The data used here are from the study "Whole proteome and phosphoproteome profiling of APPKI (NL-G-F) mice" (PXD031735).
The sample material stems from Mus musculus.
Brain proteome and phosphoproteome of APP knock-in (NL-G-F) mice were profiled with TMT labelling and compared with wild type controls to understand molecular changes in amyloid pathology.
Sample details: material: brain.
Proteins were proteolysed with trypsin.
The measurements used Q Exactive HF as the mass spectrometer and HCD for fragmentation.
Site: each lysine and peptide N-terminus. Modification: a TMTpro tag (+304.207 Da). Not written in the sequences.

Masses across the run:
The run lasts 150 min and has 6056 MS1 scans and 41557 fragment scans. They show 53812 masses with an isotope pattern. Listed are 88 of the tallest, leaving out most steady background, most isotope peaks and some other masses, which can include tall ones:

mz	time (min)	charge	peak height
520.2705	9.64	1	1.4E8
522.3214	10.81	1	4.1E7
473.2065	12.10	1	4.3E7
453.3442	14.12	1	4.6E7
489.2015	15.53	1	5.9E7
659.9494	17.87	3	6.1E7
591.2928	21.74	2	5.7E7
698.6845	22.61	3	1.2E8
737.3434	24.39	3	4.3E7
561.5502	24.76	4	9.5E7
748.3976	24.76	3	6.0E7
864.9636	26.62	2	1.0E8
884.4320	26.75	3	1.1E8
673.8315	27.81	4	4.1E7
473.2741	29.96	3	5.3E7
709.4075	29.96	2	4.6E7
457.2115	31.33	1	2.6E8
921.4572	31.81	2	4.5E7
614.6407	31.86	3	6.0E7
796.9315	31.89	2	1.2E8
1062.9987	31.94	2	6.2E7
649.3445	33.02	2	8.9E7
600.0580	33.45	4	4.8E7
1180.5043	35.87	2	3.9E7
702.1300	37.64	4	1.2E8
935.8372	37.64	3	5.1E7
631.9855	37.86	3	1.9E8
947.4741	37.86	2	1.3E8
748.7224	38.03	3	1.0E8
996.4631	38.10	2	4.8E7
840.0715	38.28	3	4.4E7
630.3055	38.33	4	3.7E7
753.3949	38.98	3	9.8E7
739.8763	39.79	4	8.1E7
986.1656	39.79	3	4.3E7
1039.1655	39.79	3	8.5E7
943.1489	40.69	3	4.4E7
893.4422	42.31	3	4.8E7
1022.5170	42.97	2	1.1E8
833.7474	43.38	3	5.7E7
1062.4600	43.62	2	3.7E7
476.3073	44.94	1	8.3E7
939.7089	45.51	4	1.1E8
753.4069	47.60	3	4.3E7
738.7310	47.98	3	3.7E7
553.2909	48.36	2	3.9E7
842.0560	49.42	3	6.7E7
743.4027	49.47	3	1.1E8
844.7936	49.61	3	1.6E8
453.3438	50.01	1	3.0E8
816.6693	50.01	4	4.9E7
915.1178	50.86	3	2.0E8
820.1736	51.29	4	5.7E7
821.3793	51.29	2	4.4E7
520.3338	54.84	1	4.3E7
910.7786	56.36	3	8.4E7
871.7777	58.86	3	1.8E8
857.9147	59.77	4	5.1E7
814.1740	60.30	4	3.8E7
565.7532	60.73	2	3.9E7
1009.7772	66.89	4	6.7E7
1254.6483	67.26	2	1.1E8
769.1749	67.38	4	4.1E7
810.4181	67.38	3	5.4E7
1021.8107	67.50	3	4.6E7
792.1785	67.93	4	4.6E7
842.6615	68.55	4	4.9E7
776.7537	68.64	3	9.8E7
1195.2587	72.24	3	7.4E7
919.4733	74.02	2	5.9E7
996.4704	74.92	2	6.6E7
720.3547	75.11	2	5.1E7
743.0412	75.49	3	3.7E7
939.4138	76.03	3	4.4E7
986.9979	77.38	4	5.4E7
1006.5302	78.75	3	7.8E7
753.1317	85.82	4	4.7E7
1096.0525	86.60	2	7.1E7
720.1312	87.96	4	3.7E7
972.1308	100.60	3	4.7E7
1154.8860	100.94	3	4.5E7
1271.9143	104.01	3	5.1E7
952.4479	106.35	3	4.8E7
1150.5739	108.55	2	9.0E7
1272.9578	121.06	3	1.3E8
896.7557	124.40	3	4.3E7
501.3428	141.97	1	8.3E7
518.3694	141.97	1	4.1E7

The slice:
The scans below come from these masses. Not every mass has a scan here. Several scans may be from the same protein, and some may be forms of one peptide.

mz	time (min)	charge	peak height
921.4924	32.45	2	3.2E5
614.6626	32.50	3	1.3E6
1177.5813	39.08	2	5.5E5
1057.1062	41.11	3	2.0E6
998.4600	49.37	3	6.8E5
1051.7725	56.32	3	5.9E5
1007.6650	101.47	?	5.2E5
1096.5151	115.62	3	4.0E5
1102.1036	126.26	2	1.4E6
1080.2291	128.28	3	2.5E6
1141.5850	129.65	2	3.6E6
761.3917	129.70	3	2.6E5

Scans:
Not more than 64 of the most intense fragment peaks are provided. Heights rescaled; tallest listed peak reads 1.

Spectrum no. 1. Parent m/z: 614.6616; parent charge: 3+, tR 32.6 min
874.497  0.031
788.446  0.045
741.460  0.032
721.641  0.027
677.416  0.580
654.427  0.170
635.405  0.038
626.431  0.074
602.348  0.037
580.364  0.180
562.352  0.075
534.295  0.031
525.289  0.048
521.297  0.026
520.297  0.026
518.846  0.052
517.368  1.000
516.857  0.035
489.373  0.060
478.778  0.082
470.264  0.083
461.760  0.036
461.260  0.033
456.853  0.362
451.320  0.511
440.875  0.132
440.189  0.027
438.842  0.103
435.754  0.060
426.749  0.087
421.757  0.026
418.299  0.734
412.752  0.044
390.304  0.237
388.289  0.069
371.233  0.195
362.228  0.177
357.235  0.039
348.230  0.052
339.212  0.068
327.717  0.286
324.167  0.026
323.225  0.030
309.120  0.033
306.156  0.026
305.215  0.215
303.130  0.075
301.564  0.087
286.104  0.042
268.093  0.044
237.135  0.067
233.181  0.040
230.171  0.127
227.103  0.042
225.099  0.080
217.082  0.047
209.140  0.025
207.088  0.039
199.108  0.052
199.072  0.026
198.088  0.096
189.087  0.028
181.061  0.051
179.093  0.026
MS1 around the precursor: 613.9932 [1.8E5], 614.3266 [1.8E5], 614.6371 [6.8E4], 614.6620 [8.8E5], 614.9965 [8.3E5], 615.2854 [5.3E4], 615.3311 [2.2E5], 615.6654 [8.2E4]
Proposed sequence: IVHSES[+79.9663]QPEK (fairly high); else IVHS[+79.9663]ESQPEK (very low)
Localization is not certain.
Protein: Protein Shroom2 (Shroom2, A2ALU4)
Marked peaks for the first candidate: 189.087 is internal-SE-CO; 199.072 is internal-SE-H2O; 199.108 is internal-PE-CO; 207.088 is internal-HS-H2O; 209.140 is internal-VH-CO; 217.082 is internal-SE; 225.099 is internal-HS; 227.103 is internal-PE; 237.135 is internal-VH; 305.215 is tag ion; 306.156 is internal-VHS-H2O; 324.167 is internal-VHS; 327.717 is b3++; 339.212 is y3++; 362.228 is b4-H2O++; 371.233 is b4++; 390.304 is a1; 418.299 is b1; 426.749 is b5-H2O++; 435.754 is b5++; 451.320 is y1; 470.264 is b6-H3PO4++; 489.373 is a2; 517.368 is b2; 534.295 is b7-H3PO4++; 562.352 is y2-H2O; 580.364 is y2; 626.431 is a3; 654.427 is b3; 677.416 is y3; 741.460 is b4; 788.446 is y4-NH3; 874.497 is y5-H3PO4

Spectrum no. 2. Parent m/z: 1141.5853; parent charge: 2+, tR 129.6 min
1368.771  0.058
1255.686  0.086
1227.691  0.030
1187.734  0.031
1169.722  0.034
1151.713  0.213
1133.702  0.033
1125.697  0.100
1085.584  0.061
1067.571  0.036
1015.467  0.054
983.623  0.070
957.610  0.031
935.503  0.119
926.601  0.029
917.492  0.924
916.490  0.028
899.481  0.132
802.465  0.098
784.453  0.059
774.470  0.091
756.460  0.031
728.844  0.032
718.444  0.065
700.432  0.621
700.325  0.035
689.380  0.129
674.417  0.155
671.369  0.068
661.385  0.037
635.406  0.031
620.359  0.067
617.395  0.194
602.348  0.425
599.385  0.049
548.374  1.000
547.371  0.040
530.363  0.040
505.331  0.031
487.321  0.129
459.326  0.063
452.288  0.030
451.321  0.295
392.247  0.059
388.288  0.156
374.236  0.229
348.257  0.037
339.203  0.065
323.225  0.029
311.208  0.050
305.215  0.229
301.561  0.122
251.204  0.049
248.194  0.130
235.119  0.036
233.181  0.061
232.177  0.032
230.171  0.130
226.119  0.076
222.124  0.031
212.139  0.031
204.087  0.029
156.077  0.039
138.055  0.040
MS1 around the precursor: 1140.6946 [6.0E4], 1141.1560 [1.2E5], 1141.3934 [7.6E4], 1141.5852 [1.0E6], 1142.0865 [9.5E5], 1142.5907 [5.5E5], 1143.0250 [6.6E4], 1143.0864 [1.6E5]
Proposed sequence: SLDS[+79.9663]LDPAGLLTS[+79.9663]PK (low); else S[+79.9663]LDSLDPAGLLTS[+79.9663]PK (very low); else SLDS[+79.9663]LDPAGLLT[+79.9663]SPK (very low)
Localization is not certain.
Protein: Disks large-associated protein 1 (Dlgap1, Q9D415)
Marked peaks for the first candidate: 226.119 is internal-PAG; 305.215 is tag ion; 339.203 is internal-PAGL; 392.247 is b1; 451.321 is y1; 452.288 is internal-PAGLL; 487.321 is b2-H2O; 505.331 is b2; 530.363 is y2-H2O; 548.374 is y2; 602.348 is b3-H2O; 617.395 is y3-H3PO4; 620.359 is b3; 689.380 is b4-H3PO4; 718.444 is y4-H3PO4; 802.465 is b5-H3PO4; 917.492 is b6-H3PO4; 1015.467 is b6; 1085.584 is b8-H3PO4; 1169.722 is y9-H3PO4; 1255.686 is b10-H3PO4; 1368.771 is b11-H3PO4

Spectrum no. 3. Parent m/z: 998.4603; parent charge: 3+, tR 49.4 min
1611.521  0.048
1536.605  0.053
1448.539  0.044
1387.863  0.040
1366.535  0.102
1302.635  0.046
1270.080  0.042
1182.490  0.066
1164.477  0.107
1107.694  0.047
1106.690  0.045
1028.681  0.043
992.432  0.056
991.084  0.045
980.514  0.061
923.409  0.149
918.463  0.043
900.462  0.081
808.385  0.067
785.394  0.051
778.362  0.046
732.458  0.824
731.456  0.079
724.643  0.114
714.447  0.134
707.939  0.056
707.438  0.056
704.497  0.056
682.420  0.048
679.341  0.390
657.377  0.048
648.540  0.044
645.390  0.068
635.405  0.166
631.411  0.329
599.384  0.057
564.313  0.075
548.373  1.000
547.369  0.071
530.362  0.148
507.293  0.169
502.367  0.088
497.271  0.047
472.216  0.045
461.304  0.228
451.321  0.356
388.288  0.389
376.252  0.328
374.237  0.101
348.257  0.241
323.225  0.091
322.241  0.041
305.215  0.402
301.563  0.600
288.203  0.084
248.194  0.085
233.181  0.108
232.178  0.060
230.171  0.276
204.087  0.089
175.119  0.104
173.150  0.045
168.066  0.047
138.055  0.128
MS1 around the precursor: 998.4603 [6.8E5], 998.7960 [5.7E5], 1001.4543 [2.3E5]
Proposed sequence: AMGDEDSGDS[+79.9663]DTS[+79.9663]PKPSPK (low); else AMGDEDS[+79.9663]GDSDTS[+79.9663]PKPSPK (very low); else AMGDEDSGDSDT[+79.9663]S[+79.9663]PKPSPK (very low); else AMGDEDSGDS[+79.9663]DT[+79.9663]SPKPSPK (very low)
Localization is not certain.
Protein: Disks large-associated protein 1 (Dlgap1, Q9D415)
Marked peaks for the first candidate: 305.215 is tag ion; 348.257 is a1; 376.252 is b1; 451.321 is y1; 507.293 is b2; 530.362 is y2-H2O; 548.373 is y2; 564.313 is b3; 631.411 is y6++; 635.405 is y3; 679.341 is b4; 714.447 is y4-H2O; 732.458 is y4; 808.385 is b5; 923.409 is b6; 992.432 is b7-H2O; 1164.477 is b9-H2O; 1182.490 is b9; 1366.535 is b11-H3PO4

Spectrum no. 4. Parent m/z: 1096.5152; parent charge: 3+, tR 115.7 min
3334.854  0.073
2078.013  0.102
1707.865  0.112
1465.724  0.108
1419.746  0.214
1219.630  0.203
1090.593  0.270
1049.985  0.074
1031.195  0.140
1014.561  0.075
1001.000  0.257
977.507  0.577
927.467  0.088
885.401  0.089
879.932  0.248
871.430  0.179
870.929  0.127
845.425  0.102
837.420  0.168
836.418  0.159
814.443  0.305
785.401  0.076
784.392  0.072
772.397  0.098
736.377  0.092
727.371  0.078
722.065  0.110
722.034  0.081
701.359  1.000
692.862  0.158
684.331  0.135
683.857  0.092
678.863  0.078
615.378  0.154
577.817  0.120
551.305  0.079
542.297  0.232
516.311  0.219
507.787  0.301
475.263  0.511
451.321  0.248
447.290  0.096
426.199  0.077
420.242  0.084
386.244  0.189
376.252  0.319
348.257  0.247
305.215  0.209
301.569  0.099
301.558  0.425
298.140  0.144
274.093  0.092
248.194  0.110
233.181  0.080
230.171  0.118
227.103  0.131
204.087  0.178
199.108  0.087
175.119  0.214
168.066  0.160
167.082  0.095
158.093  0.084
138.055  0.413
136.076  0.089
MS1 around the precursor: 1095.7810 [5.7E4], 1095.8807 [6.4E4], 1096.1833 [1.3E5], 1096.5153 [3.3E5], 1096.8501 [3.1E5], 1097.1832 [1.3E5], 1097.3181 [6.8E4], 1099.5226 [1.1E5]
Proposed sequence: AAS[+79.9663]VRQN[+0.9840]S[+79.9663]ATESAESIEIYIPEAQTR picked at isotope +1 (medium); else AAS[+79.9663]VRQ[+0.9840]NS[+79.9663]ATESAESIEIYIPEAQTR picked at isotope +1 (very low)
Protein: Disks large-associated protein 1 (Dlgap1, Q9D415)
Marked peaks for the first candidate: 136.076 is imm. Y; 158.093 is y1-NH3; 175.119 is y1; 199.108 is internal-PE-CO; 227.103 is internal-PE; 298.140 is internal-PEA; 305.215 is tag ion; 348.257 is a1; 376.252 is b1; 386.244 is b5-H3PO4++; 426.199 is internal-PEAQ; 447.290 is b2; 475.263 is y4; 507.787 is b7-H3PO4++; 516.311 is b3-H3PO4; 615.378 is b4-H3PO4; 684.331 is y6-NH3; 701.359 is y6; 814.443 is y7; 845.425 is y15-NH3++; 885.401 is b14-H3PO4++; 977.507 is y8; 1014.561 is b7-H3PO4; 1049.985 is b17-H3PO4++; 1090.593 is y9; 1219.630 is y10; 1419.746 is y12

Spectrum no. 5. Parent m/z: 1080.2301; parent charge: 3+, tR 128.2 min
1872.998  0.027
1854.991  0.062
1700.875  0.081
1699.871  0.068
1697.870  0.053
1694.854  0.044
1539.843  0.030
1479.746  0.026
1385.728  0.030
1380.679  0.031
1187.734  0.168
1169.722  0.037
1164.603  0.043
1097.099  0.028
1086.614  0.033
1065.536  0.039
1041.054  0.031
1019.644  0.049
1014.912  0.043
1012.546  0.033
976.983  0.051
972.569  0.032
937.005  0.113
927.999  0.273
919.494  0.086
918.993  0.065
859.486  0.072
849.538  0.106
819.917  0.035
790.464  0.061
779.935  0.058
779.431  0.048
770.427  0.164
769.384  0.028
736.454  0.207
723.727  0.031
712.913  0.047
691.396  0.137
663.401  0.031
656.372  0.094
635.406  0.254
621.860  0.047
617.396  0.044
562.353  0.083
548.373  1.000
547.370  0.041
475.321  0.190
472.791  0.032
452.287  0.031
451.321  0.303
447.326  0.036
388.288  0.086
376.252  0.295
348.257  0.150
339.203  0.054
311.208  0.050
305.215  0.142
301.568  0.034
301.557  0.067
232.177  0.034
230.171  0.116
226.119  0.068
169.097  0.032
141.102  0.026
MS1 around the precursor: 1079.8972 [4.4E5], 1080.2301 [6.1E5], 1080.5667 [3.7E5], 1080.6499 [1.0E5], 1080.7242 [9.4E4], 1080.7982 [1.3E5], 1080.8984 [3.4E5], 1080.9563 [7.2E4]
Proposed sequence: AVSEVS[+79.9663]INRSLDS[+79.9663]LDPAGLLTSPK picked at isotope +1 (high)
Protein: Disks large-associated protein 1 (Dlgap1, Q9D415)
Marked peaks: 141.102 is internal-PA-CO; 169.097 is internal-PA; 226.119 is internal-PAG; 305.215 is tag ion; 339.203 is internal-PAGL; 348.257 is a1; 376.252 is b1; 447.326 is a2; 451.321 is y1; 452.287 is internal-PAGLL; 475.321 is b2; 548.373 is y2; 562.353 is b3; 617.396 is y3-H2O; 621.860 is b9-H3PO4++; 635.406 is y3; 663.401 is a4; 691.396 is b4; 736.454 is y4; 779.431 is b12-H3PO4++; 779.935 is b12-H3PO4++ 13C; 790.464 is b5; 849.538 is y5; 859.486 is b6-H3PO4; 972.569 is b7-H3PO4; 976.983 is b15-H3PO4++; 1019.644 is y7; 1086.614 is b8-H3PO4; 1169.722 is y9-H2O; 1187.734 is y9; 1697.870 is y13

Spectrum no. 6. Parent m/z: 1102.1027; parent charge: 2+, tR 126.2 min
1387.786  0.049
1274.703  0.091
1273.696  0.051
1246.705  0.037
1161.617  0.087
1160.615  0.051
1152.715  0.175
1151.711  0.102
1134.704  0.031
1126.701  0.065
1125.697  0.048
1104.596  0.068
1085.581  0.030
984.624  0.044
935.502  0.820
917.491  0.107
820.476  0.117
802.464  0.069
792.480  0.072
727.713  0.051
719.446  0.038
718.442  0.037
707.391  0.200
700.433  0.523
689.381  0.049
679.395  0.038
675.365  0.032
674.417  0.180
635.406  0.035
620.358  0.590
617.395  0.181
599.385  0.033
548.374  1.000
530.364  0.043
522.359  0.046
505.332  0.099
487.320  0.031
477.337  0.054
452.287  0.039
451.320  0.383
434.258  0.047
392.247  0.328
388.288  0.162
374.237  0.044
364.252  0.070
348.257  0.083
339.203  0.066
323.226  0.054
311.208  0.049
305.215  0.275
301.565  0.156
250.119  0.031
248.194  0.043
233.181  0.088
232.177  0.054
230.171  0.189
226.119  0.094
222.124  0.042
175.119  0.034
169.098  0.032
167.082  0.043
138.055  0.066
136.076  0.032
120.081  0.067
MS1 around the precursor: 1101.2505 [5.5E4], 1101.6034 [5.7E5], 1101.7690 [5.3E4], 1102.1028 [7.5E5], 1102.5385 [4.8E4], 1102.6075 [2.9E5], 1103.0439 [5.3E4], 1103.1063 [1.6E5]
Proposed sequence: SLDSLDPAGLLTS[+79.9663]PK picked at isotope +1 (medium); else SLDSLDPAGLLT[+79.9663]SPK picked at isotope +1 (very low)
Localization is not certain.
Protein: Disks large-associated protein 1 (Dlgap1, Q9D415)
Marked peaks for the first candidate: 169.098 is internal-PA; 226.119 is internal-PAG; 305.215 is tag ion; 339.203 is internal-PAGL; 364.252 is a1; 392.247 is b1; 451.320 is y1; 452.287 is internal-PAGLL; 477.337 is a2; 487.320 is b2-H2O; 505.332 is b2; 530.364 is y2-H2O; 548.374 is y2; 617.395 is y3-H3PO4; 620.358 is b3; 679.395 is a4; 689.381 is b4-H2O; 707.391 is b4; 718.442 is y4-H3PO4; 719.446 is y4-H3PO4 13C; 792.480 is a5; 802.464 is b5-H2O; 820.476 is b5; 917.491 is b6-H2O; 935.502 is b6; 1085.581 is b8-H2O; 1160.615 is b9; 1161.617 is b9 13C; 1273.696 is b10; 1274.703 is b10 13C

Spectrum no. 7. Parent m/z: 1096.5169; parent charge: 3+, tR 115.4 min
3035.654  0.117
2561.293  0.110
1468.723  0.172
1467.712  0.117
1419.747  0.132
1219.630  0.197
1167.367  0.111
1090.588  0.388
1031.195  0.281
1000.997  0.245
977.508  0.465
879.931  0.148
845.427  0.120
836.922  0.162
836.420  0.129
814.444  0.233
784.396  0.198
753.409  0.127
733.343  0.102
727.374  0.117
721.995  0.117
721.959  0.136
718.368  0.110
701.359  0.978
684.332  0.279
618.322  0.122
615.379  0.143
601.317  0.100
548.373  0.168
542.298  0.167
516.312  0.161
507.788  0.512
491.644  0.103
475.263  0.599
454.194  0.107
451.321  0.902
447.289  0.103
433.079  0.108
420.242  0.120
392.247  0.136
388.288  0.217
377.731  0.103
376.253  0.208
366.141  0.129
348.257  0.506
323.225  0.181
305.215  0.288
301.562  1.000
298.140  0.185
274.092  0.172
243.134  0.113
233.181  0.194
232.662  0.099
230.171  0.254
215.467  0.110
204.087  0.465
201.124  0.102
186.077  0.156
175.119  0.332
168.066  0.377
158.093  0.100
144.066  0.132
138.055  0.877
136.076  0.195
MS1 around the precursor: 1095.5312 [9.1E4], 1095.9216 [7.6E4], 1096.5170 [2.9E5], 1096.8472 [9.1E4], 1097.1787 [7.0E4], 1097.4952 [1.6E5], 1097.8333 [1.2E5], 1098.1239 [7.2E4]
Proposed sequence: AAS[+79.9663]VRQN[+0.9840]S[+79.9663]ATESAESIEIYIPEAQTR picked at isotope +1 (medium); else AAS[+79.9663]VRQ[+0.9840]NS[+79.9663]ATESAESIEIYIPEAQTR picked at isotope +1 (very low); else AAS[+79.9663]VRQNSATES[+79.9663]AESIEIYIPEAQTR picked at isotope +2 (very low)
Protein: Disks large-associated protein 1 (Dlgap1, Q9D415), if the peptide is right
Marked peaks for the first candidate: 136.076 is imm. Y; 158.093 is y1-NH3; 175.119 is y1; 298.140 is internal-PEA; 305.215 is tag ion; 348.257 is a1; 376.253 is b1; 447.289 is b2; 475.263 is y4; 507.788 is b7-H3PO4++; 516.312 is b3-H3PO4; 601.317 is y10-H2O++; 615.379 is b4-H3PO4; 684.332 is y6-NH3; 701.359 is y6; 814.444 is y7; 845.427 is y15-NH3++; 977.508 is y8; 1090.588 is y9; 1219.630 is y10; 1419.747 is y12

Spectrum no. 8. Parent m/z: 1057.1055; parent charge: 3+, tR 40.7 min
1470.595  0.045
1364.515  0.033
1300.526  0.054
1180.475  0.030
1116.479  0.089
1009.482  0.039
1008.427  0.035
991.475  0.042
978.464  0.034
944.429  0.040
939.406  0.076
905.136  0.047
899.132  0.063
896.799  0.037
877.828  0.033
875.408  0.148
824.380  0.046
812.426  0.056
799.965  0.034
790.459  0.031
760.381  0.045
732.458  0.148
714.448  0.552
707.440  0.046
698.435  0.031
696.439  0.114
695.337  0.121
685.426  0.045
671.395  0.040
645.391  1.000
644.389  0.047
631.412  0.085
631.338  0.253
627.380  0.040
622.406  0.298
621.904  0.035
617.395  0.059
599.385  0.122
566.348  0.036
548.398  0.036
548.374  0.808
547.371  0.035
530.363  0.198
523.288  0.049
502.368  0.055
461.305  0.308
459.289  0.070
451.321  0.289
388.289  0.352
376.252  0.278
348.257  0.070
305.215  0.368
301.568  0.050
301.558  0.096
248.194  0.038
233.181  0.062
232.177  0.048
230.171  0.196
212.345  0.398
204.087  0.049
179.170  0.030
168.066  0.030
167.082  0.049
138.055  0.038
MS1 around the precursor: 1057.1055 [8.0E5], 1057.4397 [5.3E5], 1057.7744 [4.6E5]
Proposed sequence: AM[+15.9949]GDEDS[+79.9663]GDS[+79.9663]DTS[+79.9663]PKPS[+79.9663]PK (low); else AM[+15.9949]GDEDS[+79.9663]GDSDT[+79.9663]S[+79.9663]PKPS[+79.9663]PK (very low); else AM[+15.9949]GDEDS[+79.9663]GDS[+79.9663]DT[+79.9663]SPKPS[+79.9663]PK (very low); else AM[+15.9949]GDEDSGDS[+79.9663]DT[+79.9663]S[+79.9663]PKPS[+79.9663]PK (very low)
Localization is not certain.
Protein: Disks large-associated protein 1 (Dlgap1, Q9D415)
Marked peaks for the first candidate: 305.215 is tag ion; 348.257 is a1; 376.252 is b1; 451.321 is y1; 459.289 is b2-CH4SO; 523.288 is b2; 530.363 is y2-H2O; 548.374 is y2; 617.395 is y3-H3PO4; 622.406 is y6-H3PO4++; 631.338 is b4-CH4SO; 671.395 is y6++; 695.337 is b4; 714.448 is y4-H3PO4; 760.381 is b5-CH4SO; 812.426 is y4; 824.380 is b5; 875.408 is b6-CH4SO; 939.406 is b6; 1008.427 is b7-H3PO4; 1180.475 is b9-H3PO4

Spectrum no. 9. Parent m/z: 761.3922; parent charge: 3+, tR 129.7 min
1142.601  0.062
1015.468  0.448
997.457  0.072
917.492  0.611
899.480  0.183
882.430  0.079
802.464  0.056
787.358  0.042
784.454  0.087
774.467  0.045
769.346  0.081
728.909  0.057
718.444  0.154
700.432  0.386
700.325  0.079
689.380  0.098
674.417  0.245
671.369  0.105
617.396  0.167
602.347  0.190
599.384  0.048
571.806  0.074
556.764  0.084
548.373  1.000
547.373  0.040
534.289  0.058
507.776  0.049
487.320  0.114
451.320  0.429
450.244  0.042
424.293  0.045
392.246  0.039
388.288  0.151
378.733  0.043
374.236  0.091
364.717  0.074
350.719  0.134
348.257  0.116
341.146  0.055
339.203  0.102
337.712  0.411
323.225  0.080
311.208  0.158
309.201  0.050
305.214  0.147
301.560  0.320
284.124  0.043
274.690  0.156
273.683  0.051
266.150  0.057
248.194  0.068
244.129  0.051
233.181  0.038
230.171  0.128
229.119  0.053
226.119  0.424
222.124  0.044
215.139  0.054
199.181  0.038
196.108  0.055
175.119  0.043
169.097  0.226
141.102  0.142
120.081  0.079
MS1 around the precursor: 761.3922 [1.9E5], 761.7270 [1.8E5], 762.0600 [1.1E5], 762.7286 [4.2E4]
Proposed sequence: S[+79.9663]LDSLDPAGLLTS[+79.9663]PK (high)
Protein: Disks large-associated protein 1 (Dlgap1, Q9D415)
Marked peaks: 141.102 is internal-PA-CO; 169.097 is internal-PA; 215.139 is internal-LT; 226.119 is internal-PAG; 229.119 is internal-LD; 274.690 is y2++; 284.124 is internal-DPA; 305.214 is tag ion; 309.201 is y3-H3PO4++; 339.203 is internal-PAGL; 341.146 is internal-DPAG; 451.320 is y1; 487.320 is b2-H3PO4; 548.373 is y2; 602.347 is b3-H3PO4; 617.396 is y3-H3PO4; 689.380 is b4-H3PO4; 700.325 is b3; 718.444 is y4-H3PO4; 769.346 is b4-H2O; 787.358 is b4; 802.464 is b5-H3PO4; 882.430 is b5-H2O; 917.492 is b6-H3PO4; 997.457 is b6-H2O; 1015.468 is b6; 1142.601 is b9-H3PO4

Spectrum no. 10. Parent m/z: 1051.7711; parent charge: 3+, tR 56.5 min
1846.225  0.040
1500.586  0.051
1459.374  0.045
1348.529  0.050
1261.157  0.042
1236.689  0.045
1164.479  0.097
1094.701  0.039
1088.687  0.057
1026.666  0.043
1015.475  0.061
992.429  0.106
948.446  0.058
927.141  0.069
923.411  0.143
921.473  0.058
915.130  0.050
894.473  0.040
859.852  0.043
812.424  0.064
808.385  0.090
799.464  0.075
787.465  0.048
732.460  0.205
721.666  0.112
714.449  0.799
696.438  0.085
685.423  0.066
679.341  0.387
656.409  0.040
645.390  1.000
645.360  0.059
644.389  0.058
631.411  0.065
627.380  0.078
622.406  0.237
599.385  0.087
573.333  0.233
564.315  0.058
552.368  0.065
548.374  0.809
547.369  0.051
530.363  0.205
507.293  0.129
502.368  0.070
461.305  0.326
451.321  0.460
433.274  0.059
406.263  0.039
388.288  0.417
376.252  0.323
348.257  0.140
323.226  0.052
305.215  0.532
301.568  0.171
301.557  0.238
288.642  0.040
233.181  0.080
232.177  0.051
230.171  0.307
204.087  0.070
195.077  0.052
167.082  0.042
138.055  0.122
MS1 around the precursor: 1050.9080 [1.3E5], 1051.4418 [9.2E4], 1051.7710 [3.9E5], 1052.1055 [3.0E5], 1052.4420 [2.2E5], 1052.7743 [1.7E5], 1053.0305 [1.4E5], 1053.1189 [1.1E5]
Proposed sequence: AMGDEDS[+79.9663]GDS[+79.9663]DTS[+79.9663]PKPS[+79.9663]PK (low); else AMGDEDS[+79.9663]GDSDT[+79.9663]S[+79.9663]PKPS[+79.9663]PK (very low); else AMGDEDS[+79.9663]GDS[+79.9663]DT[+79.9663]SPKPS[+79.9663]PK (very low); else AMGDEDSGDS[+79.9663]DT[+79.9663]S[+79.9663]PKPS[+79.9663]PK (very low)
Localization is not certain.
Protein: Disks large-associated protein 1 (Dlgap1, Q9D415)
Marked peaks for the first candidate: 305.215 is tag ion; 348.257 is a1; 376.252 is b1; 451.321 is y1; 507.293 is b2; 530.363 is y2-H2O; 548.374 is y2; 564.315 is b3; 622.406 is y6-H3PO4++; 679.341 is b4; 714.449 is y4-H3PO4; 808.385 is b5; 812.424 is y4; 923.411 is b6; 992.429 is b7-H3PO4; 1164.479 is b9-H3PO4

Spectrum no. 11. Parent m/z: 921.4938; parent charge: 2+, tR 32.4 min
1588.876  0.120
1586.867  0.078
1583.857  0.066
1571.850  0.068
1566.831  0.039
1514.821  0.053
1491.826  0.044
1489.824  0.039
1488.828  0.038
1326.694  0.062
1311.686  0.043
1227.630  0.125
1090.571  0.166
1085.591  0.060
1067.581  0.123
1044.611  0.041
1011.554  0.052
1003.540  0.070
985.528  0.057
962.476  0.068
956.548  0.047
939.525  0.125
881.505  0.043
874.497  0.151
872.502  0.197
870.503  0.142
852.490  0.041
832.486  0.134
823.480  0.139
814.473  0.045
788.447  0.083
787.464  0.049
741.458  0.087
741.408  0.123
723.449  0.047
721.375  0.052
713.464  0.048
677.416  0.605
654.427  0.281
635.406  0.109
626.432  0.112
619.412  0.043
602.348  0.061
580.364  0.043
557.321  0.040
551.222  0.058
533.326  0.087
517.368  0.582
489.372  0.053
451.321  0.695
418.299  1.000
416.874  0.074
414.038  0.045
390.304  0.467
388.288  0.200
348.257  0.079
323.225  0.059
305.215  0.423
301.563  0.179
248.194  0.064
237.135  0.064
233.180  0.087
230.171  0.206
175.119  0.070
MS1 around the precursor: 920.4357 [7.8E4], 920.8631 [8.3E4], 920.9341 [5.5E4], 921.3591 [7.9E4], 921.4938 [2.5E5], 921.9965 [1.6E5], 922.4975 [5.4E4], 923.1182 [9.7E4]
The same neutral mass as scan 1, in a different charge state and at about the same time. Shared peaks include that scan's b1, b2, b3, b4, y1, y2 and y3.
Proposed sequence: IVHSES[+79.9663]QPEK (fairly high)
Protein: Protein Shroom2 (Shroom2, A2ALU4)
Marked peaks: 237.135 is internal-VH; 305.215 is tag ion; 390.304 is a1; 418.299 is b1; 451.321 is y1; 489.372 is a2; 517.368 is b2; 580.364 is y2; 626.432 is a3; 654.427 is b3; 677.416 is y3; 713.464 is a4; 723.449 is b4-H2O; 741.458 is b4; 787.464 is y4-H2O; 788.447 is y4-NH3; 852.490 is b5-H2O; 870.503 is b5; 872.502 is parent-H3PO4++; 874.497 is y5-H3PO4; 939.525 is b6-H3PO4; 1003.540 is y6-H3PO4; 1067.581 is b7-H3PO4; 1090.571 is y7-H3PO4; 1227.630 is y8-H3PO4; 1326.694 is y9-H3PO4

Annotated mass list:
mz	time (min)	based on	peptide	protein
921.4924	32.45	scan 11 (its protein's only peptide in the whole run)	IVHSES[+79.9663]QPEK	Shroom2 (rests on one peptide)
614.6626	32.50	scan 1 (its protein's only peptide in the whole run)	IVHSES[+79.9663]QPEK (site uncertain)	Shroom2 (rests on one peptide)
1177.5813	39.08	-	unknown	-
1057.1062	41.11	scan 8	AM[+15.9949]GDEDS[+79.9663]GDS[+79.9663]DTS[+79.9663]PKPS[+79.9663]PK (site uncertain)	Dlgap1
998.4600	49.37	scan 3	AMGDEDSGDS[+79.9663]DTS[+79.9663]PKPSPK (site uncertain)	Dlgap1
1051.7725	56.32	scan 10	AMGDEDS[+79.9663]GDS[+79.9663]DTS[+79.9663]PKPS[+79.9663]PK (site uncertain)	Dlgap1
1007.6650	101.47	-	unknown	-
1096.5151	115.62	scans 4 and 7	AAS[+79.9663]VRQN[+0.9840]S[+79.9663]ATESAESIEIYIPEAQTR picked at isotope +1 (uncertain)	Dlgap1
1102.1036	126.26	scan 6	SLDSLDPAGLLTS[+79.9663]PK picked at isotope +1 (site uncertain)	Dlgap1
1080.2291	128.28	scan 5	AVSEVS[+79.9663]INRSLDS[+79.9663]LDPAGLLTSPK picked at isotope +1	Dlgap1
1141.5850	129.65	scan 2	SLDS[+79.9663]LDPAGLLTS[+79.9663]PK (site uncertain)	Dlgap1
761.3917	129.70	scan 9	S[+79.9663]LDSLDPAGLLTS[+79.9663]PK	Dlgap1

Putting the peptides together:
- Scans 2, 3, 4, 5, 6, 8, 9 and 10: 4 peptides of Disks large-associated protein 1 (Dlgap1, Q9D415). These scans cover residues 356-374, 416-439 and 966-991 of its 992 residues. Scan 7 may belong here too.